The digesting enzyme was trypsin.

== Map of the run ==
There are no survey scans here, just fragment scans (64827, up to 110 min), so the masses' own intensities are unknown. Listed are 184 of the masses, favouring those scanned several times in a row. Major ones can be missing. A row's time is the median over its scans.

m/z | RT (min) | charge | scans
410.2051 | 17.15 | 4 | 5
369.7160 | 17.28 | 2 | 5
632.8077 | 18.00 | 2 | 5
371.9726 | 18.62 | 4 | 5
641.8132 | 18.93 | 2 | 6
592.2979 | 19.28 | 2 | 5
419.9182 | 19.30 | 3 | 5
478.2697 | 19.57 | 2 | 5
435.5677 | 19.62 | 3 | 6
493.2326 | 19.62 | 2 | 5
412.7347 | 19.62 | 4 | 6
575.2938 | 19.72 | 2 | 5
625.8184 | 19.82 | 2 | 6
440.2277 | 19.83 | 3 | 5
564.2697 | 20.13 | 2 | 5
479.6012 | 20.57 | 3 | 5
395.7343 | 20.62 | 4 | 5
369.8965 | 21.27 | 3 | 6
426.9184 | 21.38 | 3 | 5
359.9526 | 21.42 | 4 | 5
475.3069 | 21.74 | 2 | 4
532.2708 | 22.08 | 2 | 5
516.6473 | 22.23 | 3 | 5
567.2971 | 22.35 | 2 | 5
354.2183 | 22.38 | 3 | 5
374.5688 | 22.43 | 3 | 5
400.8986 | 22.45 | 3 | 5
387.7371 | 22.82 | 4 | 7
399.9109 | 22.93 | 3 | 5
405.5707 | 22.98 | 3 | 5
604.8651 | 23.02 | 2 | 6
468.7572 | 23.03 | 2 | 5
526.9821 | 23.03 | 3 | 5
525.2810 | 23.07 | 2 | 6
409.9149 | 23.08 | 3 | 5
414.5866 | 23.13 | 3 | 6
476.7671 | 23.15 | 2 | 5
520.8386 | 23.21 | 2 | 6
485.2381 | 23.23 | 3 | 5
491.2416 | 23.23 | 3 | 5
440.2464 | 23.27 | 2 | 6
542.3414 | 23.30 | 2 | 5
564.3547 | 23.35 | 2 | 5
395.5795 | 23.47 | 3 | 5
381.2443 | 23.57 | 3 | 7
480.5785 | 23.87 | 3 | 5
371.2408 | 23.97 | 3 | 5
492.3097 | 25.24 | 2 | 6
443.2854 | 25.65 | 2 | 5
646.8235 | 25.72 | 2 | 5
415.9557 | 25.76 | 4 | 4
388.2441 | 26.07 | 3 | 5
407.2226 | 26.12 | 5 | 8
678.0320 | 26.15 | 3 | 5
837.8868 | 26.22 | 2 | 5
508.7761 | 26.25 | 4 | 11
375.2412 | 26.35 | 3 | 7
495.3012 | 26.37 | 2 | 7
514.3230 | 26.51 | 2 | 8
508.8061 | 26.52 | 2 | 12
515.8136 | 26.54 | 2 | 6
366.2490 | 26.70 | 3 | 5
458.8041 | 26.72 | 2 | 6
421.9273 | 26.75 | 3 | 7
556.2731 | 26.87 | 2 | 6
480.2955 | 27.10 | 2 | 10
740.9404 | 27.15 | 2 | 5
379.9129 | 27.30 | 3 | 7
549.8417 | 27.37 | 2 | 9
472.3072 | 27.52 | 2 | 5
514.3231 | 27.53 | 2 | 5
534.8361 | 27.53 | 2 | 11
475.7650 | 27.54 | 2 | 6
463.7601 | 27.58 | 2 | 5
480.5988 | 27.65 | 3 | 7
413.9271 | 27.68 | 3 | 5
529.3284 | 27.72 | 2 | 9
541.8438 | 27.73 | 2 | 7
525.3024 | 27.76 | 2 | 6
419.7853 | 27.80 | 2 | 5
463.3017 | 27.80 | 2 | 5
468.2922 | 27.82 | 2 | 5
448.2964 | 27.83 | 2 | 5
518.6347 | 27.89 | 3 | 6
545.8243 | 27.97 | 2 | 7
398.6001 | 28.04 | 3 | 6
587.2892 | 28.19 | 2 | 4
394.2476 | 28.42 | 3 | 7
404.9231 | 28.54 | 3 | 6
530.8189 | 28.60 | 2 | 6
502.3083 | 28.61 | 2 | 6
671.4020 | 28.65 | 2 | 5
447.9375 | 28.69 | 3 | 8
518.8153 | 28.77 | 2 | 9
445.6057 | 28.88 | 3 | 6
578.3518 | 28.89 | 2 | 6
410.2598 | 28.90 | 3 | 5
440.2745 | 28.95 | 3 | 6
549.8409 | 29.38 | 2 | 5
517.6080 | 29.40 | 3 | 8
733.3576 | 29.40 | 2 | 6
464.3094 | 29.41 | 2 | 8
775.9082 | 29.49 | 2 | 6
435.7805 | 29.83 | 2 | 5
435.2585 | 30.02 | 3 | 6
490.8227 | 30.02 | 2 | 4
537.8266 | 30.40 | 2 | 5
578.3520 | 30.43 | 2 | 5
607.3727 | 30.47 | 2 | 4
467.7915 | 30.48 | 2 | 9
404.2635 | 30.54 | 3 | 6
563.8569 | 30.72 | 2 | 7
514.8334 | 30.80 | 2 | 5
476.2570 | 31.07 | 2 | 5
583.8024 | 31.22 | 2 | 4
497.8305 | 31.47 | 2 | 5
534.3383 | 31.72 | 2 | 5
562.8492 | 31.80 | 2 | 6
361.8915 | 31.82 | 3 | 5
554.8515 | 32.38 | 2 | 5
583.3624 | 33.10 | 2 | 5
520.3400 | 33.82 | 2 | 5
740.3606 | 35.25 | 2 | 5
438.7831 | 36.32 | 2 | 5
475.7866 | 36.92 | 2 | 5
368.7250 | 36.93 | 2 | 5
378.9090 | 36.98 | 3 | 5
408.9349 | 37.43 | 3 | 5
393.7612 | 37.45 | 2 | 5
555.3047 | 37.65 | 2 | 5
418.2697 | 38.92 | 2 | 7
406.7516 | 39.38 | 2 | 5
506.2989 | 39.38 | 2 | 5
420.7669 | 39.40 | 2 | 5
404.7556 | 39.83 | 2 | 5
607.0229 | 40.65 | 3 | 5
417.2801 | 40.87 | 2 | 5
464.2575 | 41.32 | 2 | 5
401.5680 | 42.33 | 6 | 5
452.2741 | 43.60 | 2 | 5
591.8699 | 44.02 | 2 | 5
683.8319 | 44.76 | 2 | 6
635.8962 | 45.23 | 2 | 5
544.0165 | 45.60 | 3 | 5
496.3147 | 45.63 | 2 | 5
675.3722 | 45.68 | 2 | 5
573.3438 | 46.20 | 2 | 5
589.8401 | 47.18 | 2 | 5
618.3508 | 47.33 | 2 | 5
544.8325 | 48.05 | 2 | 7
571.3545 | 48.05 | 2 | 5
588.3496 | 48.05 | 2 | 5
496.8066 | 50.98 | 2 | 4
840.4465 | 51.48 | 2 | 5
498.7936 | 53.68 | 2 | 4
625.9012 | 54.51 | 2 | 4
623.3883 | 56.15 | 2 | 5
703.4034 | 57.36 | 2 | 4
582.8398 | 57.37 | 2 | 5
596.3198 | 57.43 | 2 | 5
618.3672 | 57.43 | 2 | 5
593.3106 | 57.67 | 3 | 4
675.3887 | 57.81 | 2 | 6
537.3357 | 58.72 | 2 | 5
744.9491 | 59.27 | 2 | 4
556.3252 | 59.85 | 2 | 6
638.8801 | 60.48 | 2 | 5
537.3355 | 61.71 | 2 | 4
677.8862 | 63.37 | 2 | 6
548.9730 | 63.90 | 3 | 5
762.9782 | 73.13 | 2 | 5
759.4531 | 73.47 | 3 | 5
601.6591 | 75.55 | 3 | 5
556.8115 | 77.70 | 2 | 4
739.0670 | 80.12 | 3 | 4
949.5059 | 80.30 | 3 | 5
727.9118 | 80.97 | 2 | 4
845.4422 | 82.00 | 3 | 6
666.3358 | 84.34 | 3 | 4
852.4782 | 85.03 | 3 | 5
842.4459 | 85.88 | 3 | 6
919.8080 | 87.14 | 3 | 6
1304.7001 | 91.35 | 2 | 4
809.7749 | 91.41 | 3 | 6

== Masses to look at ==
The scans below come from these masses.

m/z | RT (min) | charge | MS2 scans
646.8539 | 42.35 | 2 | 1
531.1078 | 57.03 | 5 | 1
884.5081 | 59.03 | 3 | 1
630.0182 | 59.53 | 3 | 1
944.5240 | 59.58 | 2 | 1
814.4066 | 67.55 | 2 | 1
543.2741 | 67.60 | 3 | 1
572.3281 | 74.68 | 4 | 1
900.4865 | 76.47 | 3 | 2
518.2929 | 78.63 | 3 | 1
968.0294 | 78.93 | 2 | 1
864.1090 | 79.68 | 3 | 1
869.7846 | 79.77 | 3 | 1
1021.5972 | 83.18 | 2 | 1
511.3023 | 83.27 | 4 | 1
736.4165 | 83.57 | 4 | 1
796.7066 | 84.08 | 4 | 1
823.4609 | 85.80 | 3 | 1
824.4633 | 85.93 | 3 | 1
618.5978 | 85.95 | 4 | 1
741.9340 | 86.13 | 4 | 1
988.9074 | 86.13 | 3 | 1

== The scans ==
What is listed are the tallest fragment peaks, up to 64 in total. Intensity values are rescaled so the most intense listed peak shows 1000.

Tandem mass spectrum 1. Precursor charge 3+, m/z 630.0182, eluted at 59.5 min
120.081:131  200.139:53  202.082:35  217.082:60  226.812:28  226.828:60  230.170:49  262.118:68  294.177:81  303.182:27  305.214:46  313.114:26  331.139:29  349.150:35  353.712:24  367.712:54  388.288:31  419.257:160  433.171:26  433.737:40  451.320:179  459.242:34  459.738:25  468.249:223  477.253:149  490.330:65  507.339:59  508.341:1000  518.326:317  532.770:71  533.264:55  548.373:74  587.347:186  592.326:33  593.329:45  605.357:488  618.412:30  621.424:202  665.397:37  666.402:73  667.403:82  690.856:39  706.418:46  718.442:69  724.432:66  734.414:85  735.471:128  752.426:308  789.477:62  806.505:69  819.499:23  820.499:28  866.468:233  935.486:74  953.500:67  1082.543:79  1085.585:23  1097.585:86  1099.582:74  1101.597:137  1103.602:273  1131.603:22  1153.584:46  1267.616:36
Peak labels: 508.34 -> y2, 605.36 -> b3, 518.33 -> b2, 752.43 -> b4, 866.47 -> b5, 621.42 -> y3, 587.35 -> b3-H2O, 451.32 -> y1, 419.26 -> b1, 120.08 -> F immonium, 735.47 -> y4, 734.41 -> b4-H2O, 1082.54 -> b7, 935.49 -> b6-H2O, 806.51 -> y5, 718.44 -> y4-NH3, 262.12 -> int(FN), 953.50 -> b6, 724.43 -> a4, 490.33 -> a2, 789.48 -> y5-NH3, 217.08 -> int(SE), 1153.58 -> b8, 305.21 -> cleaved tag, 1267.62 -> b9, 202.08 -> int(NS), 349.15 -> int(SFN), 331.14 -> int(SFN-H2O)
Rank 1: (tmtpro)-NVSFNSEANLGK(tmtpro)
Certainty: near certain, 99%

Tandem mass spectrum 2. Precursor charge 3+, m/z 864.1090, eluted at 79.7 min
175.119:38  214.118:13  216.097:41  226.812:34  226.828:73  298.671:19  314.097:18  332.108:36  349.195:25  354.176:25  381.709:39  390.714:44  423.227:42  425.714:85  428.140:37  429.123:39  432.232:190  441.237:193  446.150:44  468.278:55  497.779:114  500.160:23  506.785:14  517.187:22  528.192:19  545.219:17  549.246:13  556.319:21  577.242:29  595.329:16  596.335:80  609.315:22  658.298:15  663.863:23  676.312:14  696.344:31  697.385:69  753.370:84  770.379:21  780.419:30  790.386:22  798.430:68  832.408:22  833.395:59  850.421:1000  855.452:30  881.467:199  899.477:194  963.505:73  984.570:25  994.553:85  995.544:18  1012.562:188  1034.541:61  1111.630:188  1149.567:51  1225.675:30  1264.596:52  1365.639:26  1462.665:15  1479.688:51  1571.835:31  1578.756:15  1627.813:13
Peak labels: 850.42 -> y8, 881.47 -> b5-H2O, 899.48 -> b5, 1012.56 -> b6, 1111.63 -> b7, 994.55 -> b6-H2O, 425.71 -> y8++, 753.37 -> y7, 596.34 -> b2, 963.51 -> y9, 697.39 -> b3, 798.43 -> b4, 1034.54 -> y10, 833.40 -> y8-NH3, 468.28 -> b1, 1264.60 -> y12, 1149.57 -> y11, 1479.69 -> y14, 446.15 -> int(NTDD), 216.10 -> int(NT), 175.12 -> y1, 332.11 -> int(TDD), 696.34 -> y6, 780.42 -> b4-H2O, 1225.68 -> b8, 577.24 -> int(PGSGMF), 1365.64 -> y13, 984.57 -> a6, 609.32 -> y5, 832.41 -> y8-H2O, 314.10 -> int(TDD-H2O), 1462.67 -> y14-NH3, 1578.76 -> y15, 1627.81 -> b12, 214.12 -> int(VN)
Rank 1: (tmtpro)-YQTTTIVNTDDAIPGSGMFVR
Certainty: near certain, 99%

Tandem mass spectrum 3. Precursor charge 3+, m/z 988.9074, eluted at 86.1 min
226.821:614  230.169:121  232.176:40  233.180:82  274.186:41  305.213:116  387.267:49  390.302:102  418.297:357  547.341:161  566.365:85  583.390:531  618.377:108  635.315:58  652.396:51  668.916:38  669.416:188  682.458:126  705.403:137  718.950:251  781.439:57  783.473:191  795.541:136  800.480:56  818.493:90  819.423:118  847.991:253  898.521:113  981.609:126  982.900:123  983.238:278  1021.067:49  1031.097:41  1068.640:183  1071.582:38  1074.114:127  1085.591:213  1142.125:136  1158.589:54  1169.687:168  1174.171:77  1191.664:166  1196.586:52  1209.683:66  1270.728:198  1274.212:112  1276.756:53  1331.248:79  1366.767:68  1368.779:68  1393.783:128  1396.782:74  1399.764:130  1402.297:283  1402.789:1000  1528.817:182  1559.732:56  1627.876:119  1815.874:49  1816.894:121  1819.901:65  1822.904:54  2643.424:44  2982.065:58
Peak labels: 583.39 -> y5, 418.30 -> b1, 983.24 -> p-NH3+++, 847.99 -> b10++, 718.95 -> b8++, 1085.59 -> b15++, 1270.73 -> y12, 783.47 -> b9++, 669.42 -> b7++, 1068.64 -> y10, 1528.82 -> y14, 1169.69 -> y11, 1191.66 -> b17++, 547.34 -> b2, 705.40 -> b4, 1142.13 -> b16++, 795.54 -> y7, 1399.76 -> y13, 1074.11 -> y17++, 682.46 -> y6, 981.61 -> y9, 982.90 -> p-H2O+++, 1627.88 -> y15, 305.21 -> cleaved tag, 898.52 -> b11++, 1274.21 -> y21++, 618.38 -> b3, 390.30 -> a1, 818.49 -> b5, 566.37 -> y5-NH3, 1174.17 -> y19++, 1209.68 -> y20++, 800.48 -> b5-H2O, 1021.07 -> b14++, 387.27 -> y3, 274.19 -> y2
Rank 1: (tmtpro)-IEASISK(tmtpro)VEETTSGEIVPVIVR
Certainty: near certain, 99%
Further peaks fit a co-eluting peptide: (tmtpro)-LAYEYVDLAPFTDR, charge 2, m/z 989.02; its peaks: 635.32 -> y5, 652.40 -> b3, 781.44 -> b4, 1196.59 -> y10, 1559.73 -> y13

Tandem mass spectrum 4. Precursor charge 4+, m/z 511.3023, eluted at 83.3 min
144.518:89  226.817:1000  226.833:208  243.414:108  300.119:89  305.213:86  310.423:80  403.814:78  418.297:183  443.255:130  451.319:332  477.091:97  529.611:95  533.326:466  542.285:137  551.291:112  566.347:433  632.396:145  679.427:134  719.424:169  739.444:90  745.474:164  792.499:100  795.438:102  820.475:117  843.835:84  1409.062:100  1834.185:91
Peak labels: 533.33 -> b2, 566.35 -> y2, 451.32 -> y1, 418.30 -> b1, 719.42 -> b4, 632.40 -> b3, 679.43 -> y3, 820.48 -> b5, 305.21 -> cleaved tag
Rank 1: (tmtpro)-LDVSTTESLLIDK(tmtpro)
Certainty: near certain, 99%

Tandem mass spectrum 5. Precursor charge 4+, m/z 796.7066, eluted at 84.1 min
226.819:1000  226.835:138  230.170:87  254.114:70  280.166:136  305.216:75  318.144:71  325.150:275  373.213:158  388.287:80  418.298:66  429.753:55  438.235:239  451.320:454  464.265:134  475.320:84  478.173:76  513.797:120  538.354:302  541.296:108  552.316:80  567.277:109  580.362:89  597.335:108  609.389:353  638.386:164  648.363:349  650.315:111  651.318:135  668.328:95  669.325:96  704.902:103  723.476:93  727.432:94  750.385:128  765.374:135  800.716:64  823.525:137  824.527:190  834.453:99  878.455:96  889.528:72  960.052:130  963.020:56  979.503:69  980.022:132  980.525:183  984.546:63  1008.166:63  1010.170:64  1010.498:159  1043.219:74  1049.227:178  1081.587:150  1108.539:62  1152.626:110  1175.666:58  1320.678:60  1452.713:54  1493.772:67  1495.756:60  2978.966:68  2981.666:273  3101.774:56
Peak labels: 451.32 -> y1, 648.36 -> b5, 1081.59 -> y7, 464.27 -> y5++, 960.05 -> b14++, 1152.63 -> y8, 541.30 -> y7++, 727.43 -> y3, 580.36 -> y2, 305.22 -> cleaved tag
Rank 1: (tmtpro)-ASGGAPLSVVDDK(tmtpro)ILAPGEAFEK(tmtpro)
Certainty: very likely, 90%

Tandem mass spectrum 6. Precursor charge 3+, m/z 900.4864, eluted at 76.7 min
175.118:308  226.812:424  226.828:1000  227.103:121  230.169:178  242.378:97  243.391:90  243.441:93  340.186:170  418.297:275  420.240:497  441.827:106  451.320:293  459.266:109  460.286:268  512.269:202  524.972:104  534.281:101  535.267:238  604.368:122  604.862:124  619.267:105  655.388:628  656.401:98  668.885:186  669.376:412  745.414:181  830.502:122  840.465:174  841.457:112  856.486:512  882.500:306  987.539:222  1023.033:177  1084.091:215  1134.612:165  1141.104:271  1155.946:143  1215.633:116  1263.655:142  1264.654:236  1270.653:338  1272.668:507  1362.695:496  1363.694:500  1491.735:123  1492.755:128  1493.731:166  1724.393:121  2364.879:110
Peak labels: 655.39 -> y6, 1363.69 -> y12 isotope, 420.24 -> b1, 1362.70 -> y12, 669.38 -> b6++, 175.12 -> y1, 535.27 -> b2, 987.54 -> y9, 1023.03 -> b12++, 840.47 -> y8, 1134.61 -> y10, 604.86 -> b5++, 1491.74 -> y13, 459.27 -> y4
Rank 1: (tmtpro)-N(deam)DQLK(tmtpro)EPMFFGQPVNVAR
Certainty: near certain, 98%

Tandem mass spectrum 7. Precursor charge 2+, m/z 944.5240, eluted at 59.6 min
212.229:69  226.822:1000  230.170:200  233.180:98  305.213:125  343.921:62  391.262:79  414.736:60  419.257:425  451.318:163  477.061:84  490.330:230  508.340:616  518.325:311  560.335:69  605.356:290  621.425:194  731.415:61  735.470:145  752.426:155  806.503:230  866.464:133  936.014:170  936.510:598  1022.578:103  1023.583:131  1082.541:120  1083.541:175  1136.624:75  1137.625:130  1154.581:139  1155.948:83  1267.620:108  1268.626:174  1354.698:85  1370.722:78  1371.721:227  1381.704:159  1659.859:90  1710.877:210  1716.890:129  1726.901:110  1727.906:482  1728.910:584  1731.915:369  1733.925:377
The same neutral mass as scan 1, at another charge and at about the same time. Shared peaks include scan 1's b5, b7, b9, y1, y2, y3, y4 and y5.
Peak labels: 508.34 -> y2, 419.26 -> b1, 518.33 -> b2, 605.36 -> b3, 490.33 -> a2, 806.50 -> y5, 621.43 -> y3, 936.01 -> p-NH3++, 451.32 -> y1, 752.43 -> b4, 735.47 -> y4, 866.46 -> b5, 1023.58 -> y7 isotope, 305.21 -> cleaved tag, 1082.54 -> b7, 1267.62 -> b9, 1022.58 -> y7, 391.26 -> a1, 1370.72 -> y10, 1136.62 -> y8
Rank 1: (tmtpro)-NVSFNSEANLGK(tmtpro)
Certainty: near certain, 99%

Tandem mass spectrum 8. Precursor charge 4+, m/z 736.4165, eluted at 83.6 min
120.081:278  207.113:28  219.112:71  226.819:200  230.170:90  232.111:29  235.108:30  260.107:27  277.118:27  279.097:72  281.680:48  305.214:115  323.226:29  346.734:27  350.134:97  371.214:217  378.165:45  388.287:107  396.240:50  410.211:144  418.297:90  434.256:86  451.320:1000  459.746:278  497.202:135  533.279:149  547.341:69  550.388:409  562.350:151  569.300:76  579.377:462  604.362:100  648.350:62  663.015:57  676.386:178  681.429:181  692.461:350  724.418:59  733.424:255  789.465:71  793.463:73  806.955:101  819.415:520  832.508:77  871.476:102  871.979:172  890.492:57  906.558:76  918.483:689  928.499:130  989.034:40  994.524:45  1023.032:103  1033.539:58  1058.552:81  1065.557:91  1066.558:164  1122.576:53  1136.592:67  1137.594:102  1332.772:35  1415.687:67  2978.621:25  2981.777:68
Peak labels: nothing assigned
Rank 1: unknown
Seems to contain ions of: (tmtpro)-IDDNGVFAYDVLQK(tmtpro), charge 3, m/z 735.74; its peaks: 451.32 -> y1, 579.38 -> y2, 648.35 -> b3, 692.46 -> y3, 819.42 -> b5, 906.56 -> y5, 918.48 -> b6, 1065.56 -> b7, 1136.59 -> b8

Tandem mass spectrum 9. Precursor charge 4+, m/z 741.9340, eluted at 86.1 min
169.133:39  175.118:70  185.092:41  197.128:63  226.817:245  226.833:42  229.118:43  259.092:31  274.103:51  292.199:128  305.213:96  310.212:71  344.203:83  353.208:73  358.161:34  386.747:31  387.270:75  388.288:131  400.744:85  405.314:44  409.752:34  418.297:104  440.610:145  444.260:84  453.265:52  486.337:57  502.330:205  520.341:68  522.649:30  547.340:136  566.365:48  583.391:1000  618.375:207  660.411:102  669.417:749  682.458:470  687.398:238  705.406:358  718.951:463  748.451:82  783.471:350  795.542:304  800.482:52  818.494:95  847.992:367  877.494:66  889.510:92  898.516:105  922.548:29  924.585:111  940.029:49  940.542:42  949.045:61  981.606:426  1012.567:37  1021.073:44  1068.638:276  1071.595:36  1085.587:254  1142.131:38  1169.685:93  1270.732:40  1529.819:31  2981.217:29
The same neutral mass as scan 3, at another charge and at about the same time. The peaks in common include that scan's y3, y5, y6, y7, y9, y10, y11 and y12.
Peak labels: 583.39 -> y5, 669.42 -> b7++, 682.46 -> y6, 718.95 -> b8++, 981.61 -> y9, 847.99 -> b10++, 705.41 -> b4, 783.47 -> b9++, 795.54 -> y7, 1068.64 -> y10, 1085.59 -> b15++, 687.40 -> y16+++, 618.38 -> b3, 502.33 -> int(SK(tmtpro)-H2O), 547.34 -> b2, 292.20 -> y5++, 924.59 -> y8, 898.52 -> b11++, 418.30 -> b1, 660.41 -> b7-H2O++, 305.21 -> cleaved tag, 818.49 -> b5, 1169.69 -> y11, 889.51 -> b11-H2O++, 748.45 -> int(SK(tmtpro)VE), 387.27 -> y3, 310.21 -> int(IVP), 175.12 -> y1, 520.34 -> int(SK(tmtpro)), 197.13 -> int(VP), 949.05 -> b12++, 486.34 -> y4, 800.48 -> b5-H2O, 274.10 -> int(SGE), 940.03 -> b12-H2O++, 566.37 -> y5-NH3, 1021.07 -> b14++, 229.12 -> int(VE), 1270.73 -> y12, 169.13 -> int(VP-CO), 1142.13 -> b16++, 358.16 -> int(VEE), 259.09 -> int(EE)
Rank 1: (tmtpro)-IEASISK(tmtpro)VEETTSGEIVPVIVR
Certainty: near certain, 99%

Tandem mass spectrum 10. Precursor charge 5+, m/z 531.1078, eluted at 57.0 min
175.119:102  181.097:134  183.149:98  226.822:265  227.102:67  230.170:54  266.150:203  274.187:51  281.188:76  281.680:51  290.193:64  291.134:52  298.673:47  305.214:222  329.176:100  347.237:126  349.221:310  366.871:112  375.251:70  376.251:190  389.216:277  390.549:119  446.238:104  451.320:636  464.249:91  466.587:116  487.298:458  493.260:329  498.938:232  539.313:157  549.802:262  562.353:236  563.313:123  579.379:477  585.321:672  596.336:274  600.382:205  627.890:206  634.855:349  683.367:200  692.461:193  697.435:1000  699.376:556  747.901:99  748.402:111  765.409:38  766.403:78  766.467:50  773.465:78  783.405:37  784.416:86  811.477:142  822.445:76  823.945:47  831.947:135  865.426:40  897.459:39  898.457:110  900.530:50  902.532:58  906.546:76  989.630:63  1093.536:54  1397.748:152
Peak labels: 585.32 -> b8++, 451.32 -> y1, 699.38 -> b10++, 579.38 -> y2, 634.86 -> b9++, 493.26 -> b6++, 549.80 -> b7++, 562.35 -> y2-NH3, 498.94 -> b11+++, 305.21 -> cleaved tag, 627.89 -> y9++, 266.15 -> int(PPA), 692.46 -> y3, 1397.75 -> b10, 831.95 -> b13++, 390.55 -> b8+++, 466.59 -> b10+++, 366.87 -> b7+++, 748.40 -> b11++ isotope, 329.18 -> b6+++, 747.90 -> b11++, 464.25 -> int(PPAPT), 227.10 -> int(EP), 290.19 -> y2++, 989.63 -> y6, 281.68 -> y2-NH3++
Rank 1: (tmtpro)-TGNRHDLAVEPPAPTVLQK(tmtpro)
Certainty: near certain, 99%

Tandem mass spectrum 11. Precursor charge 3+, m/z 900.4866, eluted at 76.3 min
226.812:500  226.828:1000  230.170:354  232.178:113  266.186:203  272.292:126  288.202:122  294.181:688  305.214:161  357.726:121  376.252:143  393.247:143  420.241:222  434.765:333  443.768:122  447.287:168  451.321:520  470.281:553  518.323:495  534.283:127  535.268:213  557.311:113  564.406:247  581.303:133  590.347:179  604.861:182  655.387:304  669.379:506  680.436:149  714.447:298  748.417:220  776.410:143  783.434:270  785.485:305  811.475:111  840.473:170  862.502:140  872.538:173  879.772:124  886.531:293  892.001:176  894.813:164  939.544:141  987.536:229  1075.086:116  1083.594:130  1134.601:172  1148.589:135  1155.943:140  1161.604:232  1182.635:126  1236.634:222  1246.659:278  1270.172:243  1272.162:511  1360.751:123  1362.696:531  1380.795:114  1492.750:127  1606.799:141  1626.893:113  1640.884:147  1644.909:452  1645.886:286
Same precursor as scan 6 and at about the same time. The peaks in common include scan 6's b2, b5++, b6++, y6, y8, y9, y10 and y12.
Peak labels: 1362.70 -> y12, 669.38 -> b6++, 655.39 -> y6, 987.54 -> y9, 420.24 -> b1, 748.42 -> a4, 535.27 -> b2, 604.86 -> b5++, 1134.60 -> y10, 840.47 -> y8, 894.81 -> p-NH3+++, 305.21 -> cleaved tag, 776.41 -> b4
Rank 1: (tmtpro)-N(deam)DQLK(tmtpro)EPMFFGQPVNVAR
Certainty: very likely, 95%

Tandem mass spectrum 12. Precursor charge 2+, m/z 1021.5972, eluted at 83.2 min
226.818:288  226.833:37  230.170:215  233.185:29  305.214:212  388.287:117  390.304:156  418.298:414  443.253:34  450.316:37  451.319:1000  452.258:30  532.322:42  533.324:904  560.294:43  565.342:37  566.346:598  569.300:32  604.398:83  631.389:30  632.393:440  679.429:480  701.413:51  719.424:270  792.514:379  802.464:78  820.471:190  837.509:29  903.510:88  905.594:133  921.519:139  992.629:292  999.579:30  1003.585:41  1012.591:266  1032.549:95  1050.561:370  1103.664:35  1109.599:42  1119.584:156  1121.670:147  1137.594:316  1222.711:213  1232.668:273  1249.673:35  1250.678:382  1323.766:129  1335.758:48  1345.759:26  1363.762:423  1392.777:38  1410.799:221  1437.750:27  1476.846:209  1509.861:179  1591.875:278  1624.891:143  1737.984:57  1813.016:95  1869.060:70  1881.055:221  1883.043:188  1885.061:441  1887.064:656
The same neutral mass as scan 4, at another charge and at about the same time. Shared peaks include scan 4's b1, b2, b3, b4, b5, y1, y2 and y3.
Peak labels: 451.32 -> y1, 533.32 -> b2, 566.35 -> y2, 679.43 -> y3, 632.39 -> b3, 1363.76 -> b10, 418.30 -> b1, 1250.68 -> b9, 792.51 -> y4, 1050.56 -> b7, 1137.59 -> b8, 992.63 -> y6, 1591.88 -> b12, 1232.67 -> b9-H2O, 719.42 -> b4, 1012.59 -> p-H2O++, 1410.80 -> y10, 1222.71 -> y8, 305.21 -> cleaved tag, 1476.85 -> b11, 820.47 -> b5, 1509.86 -> y11, 390.30 -> a1, 1119.58 -> b8-H2O, 1121.67 -> y7, 1624.89 -> y12, 921.52 -> b6, 905.59 -> y5, 1323.77 -> y9, 1032.55 -> b7-H2O, 903.51 -> b6-H2O, 604.40 -> a3, 802.46 -> b5-H2O, 701.41 -> b4-H2O, 1335.76 -> a10, 1109.60 -> a8, 1392.78 -> y10-H2O, 1103.66 -> y7-H2O, 443.25 -> int(ESLL), 1345.76 -> b10-H2O
Rank 1: (tmtpro)-LDVSTTESLLIDK(tmtpro)
Certainty: near certain, 99%

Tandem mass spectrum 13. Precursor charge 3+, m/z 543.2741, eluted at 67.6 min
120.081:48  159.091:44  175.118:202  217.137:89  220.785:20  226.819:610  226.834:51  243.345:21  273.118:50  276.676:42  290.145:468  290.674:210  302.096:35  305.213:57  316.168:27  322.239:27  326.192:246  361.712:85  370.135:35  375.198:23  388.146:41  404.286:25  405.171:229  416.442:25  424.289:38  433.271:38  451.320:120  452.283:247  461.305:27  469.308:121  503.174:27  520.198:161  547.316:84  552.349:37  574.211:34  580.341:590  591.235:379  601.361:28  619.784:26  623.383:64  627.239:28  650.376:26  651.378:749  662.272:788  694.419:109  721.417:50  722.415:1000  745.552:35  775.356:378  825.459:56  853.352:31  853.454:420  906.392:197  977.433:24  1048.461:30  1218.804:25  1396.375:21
Peak labels: 722.42 -> b4, 662.27 -> y6, 651.38 -> b3, 580.34 -> b2, 290.15 -> y2, 853.45 -> b5, 591.24 -> y5, 775.36 -> y7, 452.28 -> b1, 405.17 -> y3, 175.12 -> y1, 906.39 -> y8, 520.20 -> y4, 694.42 -> a4, 623.38 -> a3, 305.21 -> cleaved tag, 825.46 -> a5, 273.12 -> y2-NH3, 120.08 -> F immonium, 388.15 -> y3-NH3, 424.29 -> a1, 552.35 -> a2, 302.10 -> int(ADD), 574.21 -> y5-NH3, 1048.46 -> y10, 316.17 -> int(AML), 503.17 -> y4-NH3, 977.43 -> y9
Rank 1: (tmtpro)-FQAAMLAADDDR
Certainty: near certain, 99%

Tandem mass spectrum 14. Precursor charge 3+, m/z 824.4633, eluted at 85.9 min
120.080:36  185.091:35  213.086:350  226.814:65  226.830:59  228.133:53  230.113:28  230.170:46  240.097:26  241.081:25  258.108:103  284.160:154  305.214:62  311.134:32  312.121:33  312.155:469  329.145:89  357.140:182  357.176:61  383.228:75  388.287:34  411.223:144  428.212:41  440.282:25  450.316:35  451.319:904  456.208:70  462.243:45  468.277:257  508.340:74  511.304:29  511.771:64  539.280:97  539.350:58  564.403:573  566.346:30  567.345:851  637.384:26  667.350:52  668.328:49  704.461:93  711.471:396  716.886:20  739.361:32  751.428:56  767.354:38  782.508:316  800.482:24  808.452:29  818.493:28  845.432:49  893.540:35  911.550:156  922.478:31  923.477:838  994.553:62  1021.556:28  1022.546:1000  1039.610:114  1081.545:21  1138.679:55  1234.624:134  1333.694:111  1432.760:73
Peak labels: 1022.55 -> b7, 451.32 -> y1, 567.35 -> b2, 923.48 -> b6, 564.40 -> y2, 312.16 -> int(DVP), 711.47 -> y3, 213.09 -> int(PD), 782.51 -> y4, 468.28 -> b1, 357.14 -> int(PSGD), 911.55 -> y5, 284.16 -> int(VPS), 411.22 -> int(VPDV), 1234.62 -> b9, 1039.61 -> y6, 1333.69 -> b10, 258.11 -> int(QE), 539.28 -> int(PDVVQ), 329.15 -> int(QEA), 1432.76 -> b11, 456.21 -> int(PSGDV), 305.21 -> cleaved tag, 994.55 -> a7, 357.18 -> int(VQE), 539.35 -> a2, 751.43 -> b4, 1138.68 -> y7, 228.13 -> int(VQ), 668.33 -> int(PDVVQE), 428.21 -> int(VQEA), 120.08 -> F immonium, 185.09 -> int(PS), 893.54 -> y5-H2O, 311.13 -> int(QEA-H2O), 808.45 -> b5, 511.30 -> y6-H2O++, 230.11 -> int(QE-CO), 240.10 -> int(QE-H2O), 440.28 -> a1
Rank 1: (tmtpro)-YVPSGDVPDVVQEAFIK(tmtpro)
Certainty: near certain, 99%

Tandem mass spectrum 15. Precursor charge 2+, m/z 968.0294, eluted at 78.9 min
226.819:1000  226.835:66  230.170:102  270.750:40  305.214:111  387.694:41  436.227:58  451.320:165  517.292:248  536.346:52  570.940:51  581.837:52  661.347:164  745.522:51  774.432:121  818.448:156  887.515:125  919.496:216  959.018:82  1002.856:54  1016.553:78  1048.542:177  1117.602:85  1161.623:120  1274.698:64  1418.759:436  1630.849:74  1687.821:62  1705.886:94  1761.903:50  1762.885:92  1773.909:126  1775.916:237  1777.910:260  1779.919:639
Peak labels: 1418.76 -> y13, 517.29 -> b2, 919.50 -> y8, 1048.54 -> y9, 661.35 -> b4, 818.45 -> y7, 887.52 -> b6, 774.43 -> b5, 1161.62 -> y10, 305.21 -> cleaved tag, 1117.60 -> b8, 959.02 -> p-H2O++, 1016.55 -> b7, 1274.70 -> y11, 436.23 -> y3
Rank 1: (tmtpro)-PDGSIIETPITANFR
Certainty: near certain, 99%

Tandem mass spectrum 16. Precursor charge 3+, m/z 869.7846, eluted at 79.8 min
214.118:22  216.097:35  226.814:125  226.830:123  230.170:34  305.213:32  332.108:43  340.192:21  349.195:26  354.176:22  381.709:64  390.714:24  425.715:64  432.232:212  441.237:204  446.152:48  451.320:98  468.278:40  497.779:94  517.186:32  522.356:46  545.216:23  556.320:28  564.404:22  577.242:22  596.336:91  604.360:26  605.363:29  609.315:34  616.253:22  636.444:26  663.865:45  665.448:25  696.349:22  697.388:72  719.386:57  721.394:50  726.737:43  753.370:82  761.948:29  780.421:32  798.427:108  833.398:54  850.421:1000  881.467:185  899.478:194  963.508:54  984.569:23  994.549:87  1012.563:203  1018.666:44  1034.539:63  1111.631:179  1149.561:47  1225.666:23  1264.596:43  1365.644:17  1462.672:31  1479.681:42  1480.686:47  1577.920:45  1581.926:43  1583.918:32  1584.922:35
Peak labels: 1012.56 -> b6, 899.48 -> b5, 881.47 -> b5-H2O, 1111.63 -> b7, 798.43 -> b4, 596.34 -> b2, 994.55 -> b6-H2O, 753.37 -> y7, 697.39 -> b3, 446.15 -> int(NTDD), 332.11 -> int(TDD), 468.28 -> b1, 609.32 -> y5, 780.42 -> b4-H2O, 305.21 -> cleaved tag, 1225.67 -> b8, 984.57 -> a6, 696.35 -> y6
Rank 1: (tmtpro)-YQTTTIVNTDDAIP(ox)GSGMFVR selected as M+1
Certainty: likely, 75%

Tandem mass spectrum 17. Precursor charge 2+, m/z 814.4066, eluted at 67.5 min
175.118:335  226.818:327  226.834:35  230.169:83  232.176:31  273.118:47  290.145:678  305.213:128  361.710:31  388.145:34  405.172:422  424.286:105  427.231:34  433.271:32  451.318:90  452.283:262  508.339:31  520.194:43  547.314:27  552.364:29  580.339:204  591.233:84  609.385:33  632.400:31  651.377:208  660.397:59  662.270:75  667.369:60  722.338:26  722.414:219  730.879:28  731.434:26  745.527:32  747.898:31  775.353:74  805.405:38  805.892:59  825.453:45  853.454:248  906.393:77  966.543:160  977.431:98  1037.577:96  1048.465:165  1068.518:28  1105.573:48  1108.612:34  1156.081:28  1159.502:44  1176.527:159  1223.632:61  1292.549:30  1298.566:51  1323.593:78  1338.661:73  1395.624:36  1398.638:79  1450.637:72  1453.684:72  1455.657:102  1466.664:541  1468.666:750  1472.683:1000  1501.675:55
Same neutral mass as scan 13, in a different charge state and at about the same time. The peaks in common include that scan's y3, y4, y5, y6, y7, y8, y9 and y10.
Peak labels: 290.15 -> y2, 405.17 -> y3, 175.12 -> y1, 452.28 -> b1, 853.45 -> b5, 722.41 -> b4, 651.38 -> b3, 580.34 -> b2, 1048.47 -> y10, 966.54 -> b6, 1176.53 -> y11, 305.21 -> cleaved tag, 424.29 -> a1, 977.43 -> y9, 1037.58 -> b7, 591.23 -> y5, 906.39 -> y8, 662.27 -> y6, 775.35 -> y7, 1338.66 -> b10, 1453.68 -> b11, 1223.63 -> b9, 805.89 -> p-NH3++, 273.12 -> y2-NH3, 825.45 -> a5, 1159.50 -> y11-NH3, 520.19 -> y4, 805.41 -> p-H2O++, 388.15 -> y3-NH3, 1108.61 -> b8
Rank 1: (tmtpro)-FQAAMLAADDDR
Certainty: near certain, 99%

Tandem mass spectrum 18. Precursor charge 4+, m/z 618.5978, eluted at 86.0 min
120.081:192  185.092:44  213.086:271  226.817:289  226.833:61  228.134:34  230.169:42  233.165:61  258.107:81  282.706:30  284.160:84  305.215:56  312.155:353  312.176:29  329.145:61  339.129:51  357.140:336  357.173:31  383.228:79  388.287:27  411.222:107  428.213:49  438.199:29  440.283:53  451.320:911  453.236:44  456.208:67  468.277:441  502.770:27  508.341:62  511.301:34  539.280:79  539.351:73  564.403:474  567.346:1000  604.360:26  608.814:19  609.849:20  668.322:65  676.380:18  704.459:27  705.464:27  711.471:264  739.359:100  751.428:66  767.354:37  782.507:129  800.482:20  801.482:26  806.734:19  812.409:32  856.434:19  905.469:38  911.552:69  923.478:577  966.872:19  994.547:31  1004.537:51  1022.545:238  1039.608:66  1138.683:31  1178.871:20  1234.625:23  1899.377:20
The same neutral mass as scan 14, in a different charge state and at about the same time. Recurring here: scan 14's b9, y1, y2, y3, y4, y5, y6 and y7.
Peak labels: 567.35 -> b2, 451.32 -> y1, 923.48 -> b6, 564.40 -> y2, 468.28 -> b1, 312.16 -> int(DVP), 357.14 -> int(PSGD), 213.09 -> int(PD), 711.47 -> y3, 1022.55 -> b7, 120.08 -> F immonium, 782.51 -> y4, 411.22 -> int(VPDV), 284.16 -> int(VPS), 258.11 -> int(QE), 539.28 -> int(PDVVQ), 539.35 -> a2, 911.55 -> y5, 456.21 -> int(PSGDV), 1039.61 -> y6, 751.43 -> b4, 668.32 -> int(PDVVQE), 329.15 -> int(QEA), 305.22 -> cleaved tag, 440.28 -> a1, 1004.54 -> b7-H2O, 428.21 -> int(VQEA), 185.09 -> int(PS), 905.47 -> b6-H2O, 511.30 -> y6-H2O++, 228.13 -> int(VQ), 994.55 -> a7, 1138.68 -> y7, 282.71 -> y2++, 1234.63 -> b9
Rank 1: (tmtpro)-YVPSGDVPDVVQEAFIK(tmtpro)
Certainty: near certain, 99%

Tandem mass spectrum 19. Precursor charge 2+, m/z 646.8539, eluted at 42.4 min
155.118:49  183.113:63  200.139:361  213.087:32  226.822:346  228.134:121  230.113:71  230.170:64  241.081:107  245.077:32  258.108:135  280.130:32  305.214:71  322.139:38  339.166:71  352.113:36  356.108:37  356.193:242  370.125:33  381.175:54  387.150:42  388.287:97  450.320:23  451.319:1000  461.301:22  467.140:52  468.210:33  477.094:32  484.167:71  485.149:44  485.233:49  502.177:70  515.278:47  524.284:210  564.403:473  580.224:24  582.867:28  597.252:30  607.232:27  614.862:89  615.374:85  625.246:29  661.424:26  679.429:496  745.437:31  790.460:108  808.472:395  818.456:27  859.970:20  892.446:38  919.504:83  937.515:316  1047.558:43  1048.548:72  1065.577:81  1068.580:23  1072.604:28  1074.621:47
Peak labels: 451.32 -> y1, 679.43 -> y3, 564.40 -> y2, 808.47 -> y4, 200.14 -> a2, 937.52 -> y5, 356.19 -> b3, 524.28 -> y6-H2O++, 258.11 -> int(QE), 228.13 -> b2, 790.46 -> y4-H2O, 919.50 -> y5-H2O, 1065.58 -> y6, 1048.55 -> y6-NH3, 230.11 -> int(QE-CO), 305.21 -> cleaved tag, 339.17 -> b3-NH3, 502.18 -> int(QEED), 485.23 -> b4, 1047.56 -> y6-H2O, 387.15 -> int(QEE), 468.21 -> b4-NH3, 245.08 -> int(ED), 597.25 -> b5-NH3, 661.42 -> y3-H2O
Rank 1: NLQEEDIK(tmtpro)
Certainty: near certain, 99%

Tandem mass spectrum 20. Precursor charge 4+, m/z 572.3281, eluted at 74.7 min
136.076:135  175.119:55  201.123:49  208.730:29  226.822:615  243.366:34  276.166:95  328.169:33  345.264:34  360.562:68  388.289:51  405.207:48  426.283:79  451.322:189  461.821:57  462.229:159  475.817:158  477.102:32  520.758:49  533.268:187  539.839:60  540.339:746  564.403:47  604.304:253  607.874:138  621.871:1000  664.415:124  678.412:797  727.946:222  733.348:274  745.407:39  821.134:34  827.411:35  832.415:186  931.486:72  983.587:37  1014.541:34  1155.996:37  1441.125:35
Peak labels: 621.87 -> b5++, 678.41 -> b6++, 540.34 -> b4++, 733.35 -> y7, 604.30 -> y6, 727.95 -> b7++, 533.27 -> y5, 832.42 -> y8, 462.23 -> y4, 475.82 -> b3++, 136.08 -> Y immonium, 276.17 -> y2, 426.28 -> b2++, 931.49 -> y9, 175.12 -> y1, 405.21 -> y3
Rank 1: (tmtpro)-K(tmtpro)NVEYLVVEAAGETR
Certainty: near certain, 99%

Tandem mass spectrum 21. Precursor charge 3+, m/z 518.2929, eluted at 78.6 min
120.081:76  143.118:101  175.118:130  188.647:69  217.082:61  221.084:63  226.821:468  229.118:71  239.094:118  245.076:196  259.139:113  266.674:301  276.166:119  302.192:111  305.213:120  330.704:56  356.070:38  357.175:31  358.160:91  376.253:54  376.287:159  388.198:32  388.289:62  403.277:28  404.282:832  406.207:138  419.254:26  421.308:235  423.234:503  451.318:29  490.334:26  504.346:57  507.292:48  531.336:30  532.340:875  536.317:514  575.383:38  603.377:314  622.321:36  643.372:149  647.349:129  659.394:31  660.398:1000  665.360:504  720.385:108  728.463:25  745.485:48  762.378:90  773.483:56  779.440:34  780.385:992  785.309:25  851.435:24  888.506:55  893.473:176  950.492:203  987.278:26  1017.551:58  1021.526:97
Peak labels: 660.40 -> b4, 780.39 -> y6, 532.34 -> b2, 404.28 -> b1, 536.32 -> y4, 665.36 -> y5, 423.23 -> y3, 603.38 -> b3, 950.49 -> y8, 245.08 -> int(DE), 893.47 -> y7, 376.29 -> a1, 643.37 -> b4-NH3, 406.21 -> y3-NH3, 175.12 -> y1, 647.35 -> y5-H2O, 305.21 -> cleaved tag, 276.17 -> y2, 259.14 -> y2-NH3, 1021.53 -> y9, 358.16 -> int(LDE), 762.38 -> y6-H2O, 120.08 -> F immonium, 229.12 -> int(LD), 217.08 -> int(DE-CO), 1017.55 -> b7, 504.35 -> a2, 773.48 -> b5, 888.51 -> b6, 745.49 -> a5, 575.38 -> a3, 357.18 -> int(AGLD)
Rank 1: (tmtpro)-VQAGLDEIFTR
Certainty: near certain, 99%

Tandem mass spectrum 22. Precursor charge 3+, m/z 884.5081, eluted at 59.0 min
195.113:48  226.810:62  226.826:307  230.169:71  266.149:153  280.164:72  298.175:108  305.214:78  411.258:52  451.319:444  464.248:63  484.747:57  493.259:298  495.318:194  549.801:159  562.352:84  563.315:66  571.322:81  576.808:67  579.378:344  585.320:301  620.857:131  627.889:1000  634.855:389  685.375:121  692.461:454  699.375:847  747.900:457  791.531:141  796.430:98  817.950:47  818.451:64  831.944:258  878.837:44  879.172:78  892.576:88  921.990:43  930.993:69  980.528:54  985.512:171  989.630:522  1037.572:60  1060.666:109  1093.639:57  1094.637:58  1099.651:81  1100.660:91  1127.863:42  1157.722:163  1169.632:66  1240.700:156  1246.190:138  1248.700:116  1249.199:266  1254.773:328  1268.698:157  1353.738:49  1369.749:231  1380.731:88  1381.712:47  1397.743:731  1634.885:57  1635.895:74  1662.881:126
The same neutral mass as scan 10, at another charge, but 2 min later. The peaks in common include that scan's b10++, b11++, b13++, y1, y2, y3, y6 and y9++.
Peak labels: 627.89 -> y9++, 699.38 -> b10++, 1397.74 -> b10, 989.63 -> y6, 747.90 -> b11++, 692.46 -> y3, 451.32 -> y1, 634.86 -> b9++, 579.38 -> y2, 1254.77 -> y9, 585.32 -> b8++, 493.26 -> b6++, 831.94 -> b13++, 1369.75 -> a10, 495.32 -> y6++, 985.51 -> b6, 1157.72 -> y8, 549.80 -> b7++, 1268.70 -> b9, 1240.70 -> a9, 266.15 -> int(PPA), 791.53 -> y4, 1662.88 -> b13, 1060.67 -> y7, 298.18 -> int(PTV), 796.43 -> b12++, 892.58 -> y5, 562.35 -> y2-NH3, 305.21 -> cleaved tag, 879.17 -> p-NH3+++ isotope, 1635.90 -> a13 isotope, 280.16 -> int(PTV-H2O), 930.99 -> b15++, 576.81 -> b8-NH3++, 563.32 -> int(PPAPTV), 1169.63 -> b8, 464.25 -> int(PPAPT), 1634.89 -> a13, 484.75 -> b6-NH3++, 980.53 -> b16++, 411.26 -> int(PTVL), 195.11 -> int(PP), 878.84 -> p-NH3+++, 921.99 -> b15-H2O++
Rank 1: (tmtpro)-TGNRHDLAVEPPAPTVLQK(tmtpro)
Certainty: near certain, 99%

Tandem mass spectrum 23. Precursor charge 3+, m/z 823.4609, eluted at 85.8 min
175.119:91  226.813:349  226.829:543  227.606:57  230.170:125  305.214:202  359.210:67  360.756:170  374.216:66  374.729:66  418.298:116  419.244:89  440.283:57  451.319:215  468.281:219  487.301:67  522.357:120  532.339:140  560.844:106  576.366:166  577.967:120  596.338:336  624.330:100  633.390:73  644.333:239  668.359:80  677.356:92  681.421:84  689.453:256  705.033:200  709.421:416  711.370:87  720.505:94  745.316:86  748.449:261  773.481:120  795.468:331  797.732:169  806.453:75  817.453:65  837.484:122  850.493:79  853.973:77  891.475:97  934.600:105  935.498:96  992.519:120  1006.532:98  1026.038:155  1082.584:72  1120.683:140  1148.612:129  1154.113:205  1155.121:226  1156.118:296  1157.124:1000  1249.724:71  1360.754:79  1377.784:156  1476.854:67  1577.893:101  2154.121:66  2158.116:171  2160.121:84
Peak labels: 305.21 -> cleaved tag, 360.76 -> y3++, 1377.78 -> y8, 1026.04 -> y14++, 532.34 -> b2, 1120.68 -> y6, 992.52 -> b6, 418.30 -> b1, 560.84 -> y6++, 934.60 -> y5, 1577.89 -> y10, 891.48 -> b5, 720.51 -> y3, 175.12 -> y1, 1360.75 -> y8-NH3, 853.97 -> y11++, 633.39 -> b3, 1082.58 -> b13-NH3++, 1249.72 -> y7, 1476.85 -> y9, 817.45 -> p-H2O+++
Rank 1: (tmtpro)-LNTEETVQEWVDK(tmtpro)IR
Certainty: near certain, 99%

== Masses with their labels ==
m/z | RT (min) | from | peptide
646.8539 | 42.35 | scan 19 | NLQEEDIK(tmtpro)
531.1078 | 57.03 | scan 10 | (tmtpro)-TGNRHDLAVEPPAPTVLQK(tmtpro)
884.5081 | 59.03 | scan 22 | (tmtpro)-TGNRHDLAVEPPAPTVLQK(tmtpro)
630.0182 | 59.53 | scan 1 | (tmtpro)-NVSFNSEANLGK(tmtpro)
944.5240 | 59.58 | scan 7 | (tmtpro)-NVSFNSEANLGK(tmtpro)
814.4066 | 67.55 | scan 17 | (tmtpro)-FQAAMLAADDDR
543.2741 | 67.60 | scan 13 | (tmtpro)-FQAAMLAADDDR
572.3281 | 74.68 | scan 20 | (tmtpro)-K(tmtpro)NVEYLVVEAAGETR
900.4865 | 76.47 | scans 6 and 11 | (tmtpro)-N(deam)DQLK(tmtpro)EPMFFGQPVNVAR
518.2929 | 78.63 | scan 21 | (tmtpro)-VQAGLDEIFTR
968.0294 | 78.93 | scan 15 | (tmtpro)-PDGSIIETPITANFR
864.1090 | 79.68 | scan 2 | (tmtpro)-YQTTTIVNTDDAIPGSGMFVR
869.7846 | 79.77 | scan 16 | (tmtpro)-YQTTTIVNTDDAIP(ox)GSGMFVR selected as M+1 (uncertain)
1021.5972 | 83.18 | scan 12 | (tmtpro)-LDVSTTESLLIDK(tmtpro)
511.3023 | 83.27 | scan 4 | (tmtpro)-LDVSTTESLLIDK(tmtpro)
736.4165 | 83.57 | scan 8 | unknown
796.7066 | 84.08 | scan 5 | (tmtpro)-ASGGAPLSVVDDK(tmtpro)ILAPGEAFEK(tmtpro)
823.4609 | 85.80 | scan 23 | (tmtpro)-LNTEETVQEWVDK(tmtpro)IR
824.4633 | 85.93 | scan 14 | (tmtpro)-YVPSGDVPDVVQEAFIK(tmtpro)
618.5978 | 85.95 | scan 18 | (tmtpro)-YVPSGDVPDVVQEAFIK(tmtpro)
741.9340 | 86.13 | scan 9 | (tmtpro)-IEASISK(tmtpro)VEETTSGEIVPVIVR
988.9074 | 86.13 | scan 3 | (tmtpro)-IEASISK(tmtpro)VEETTSGEIVPVIVR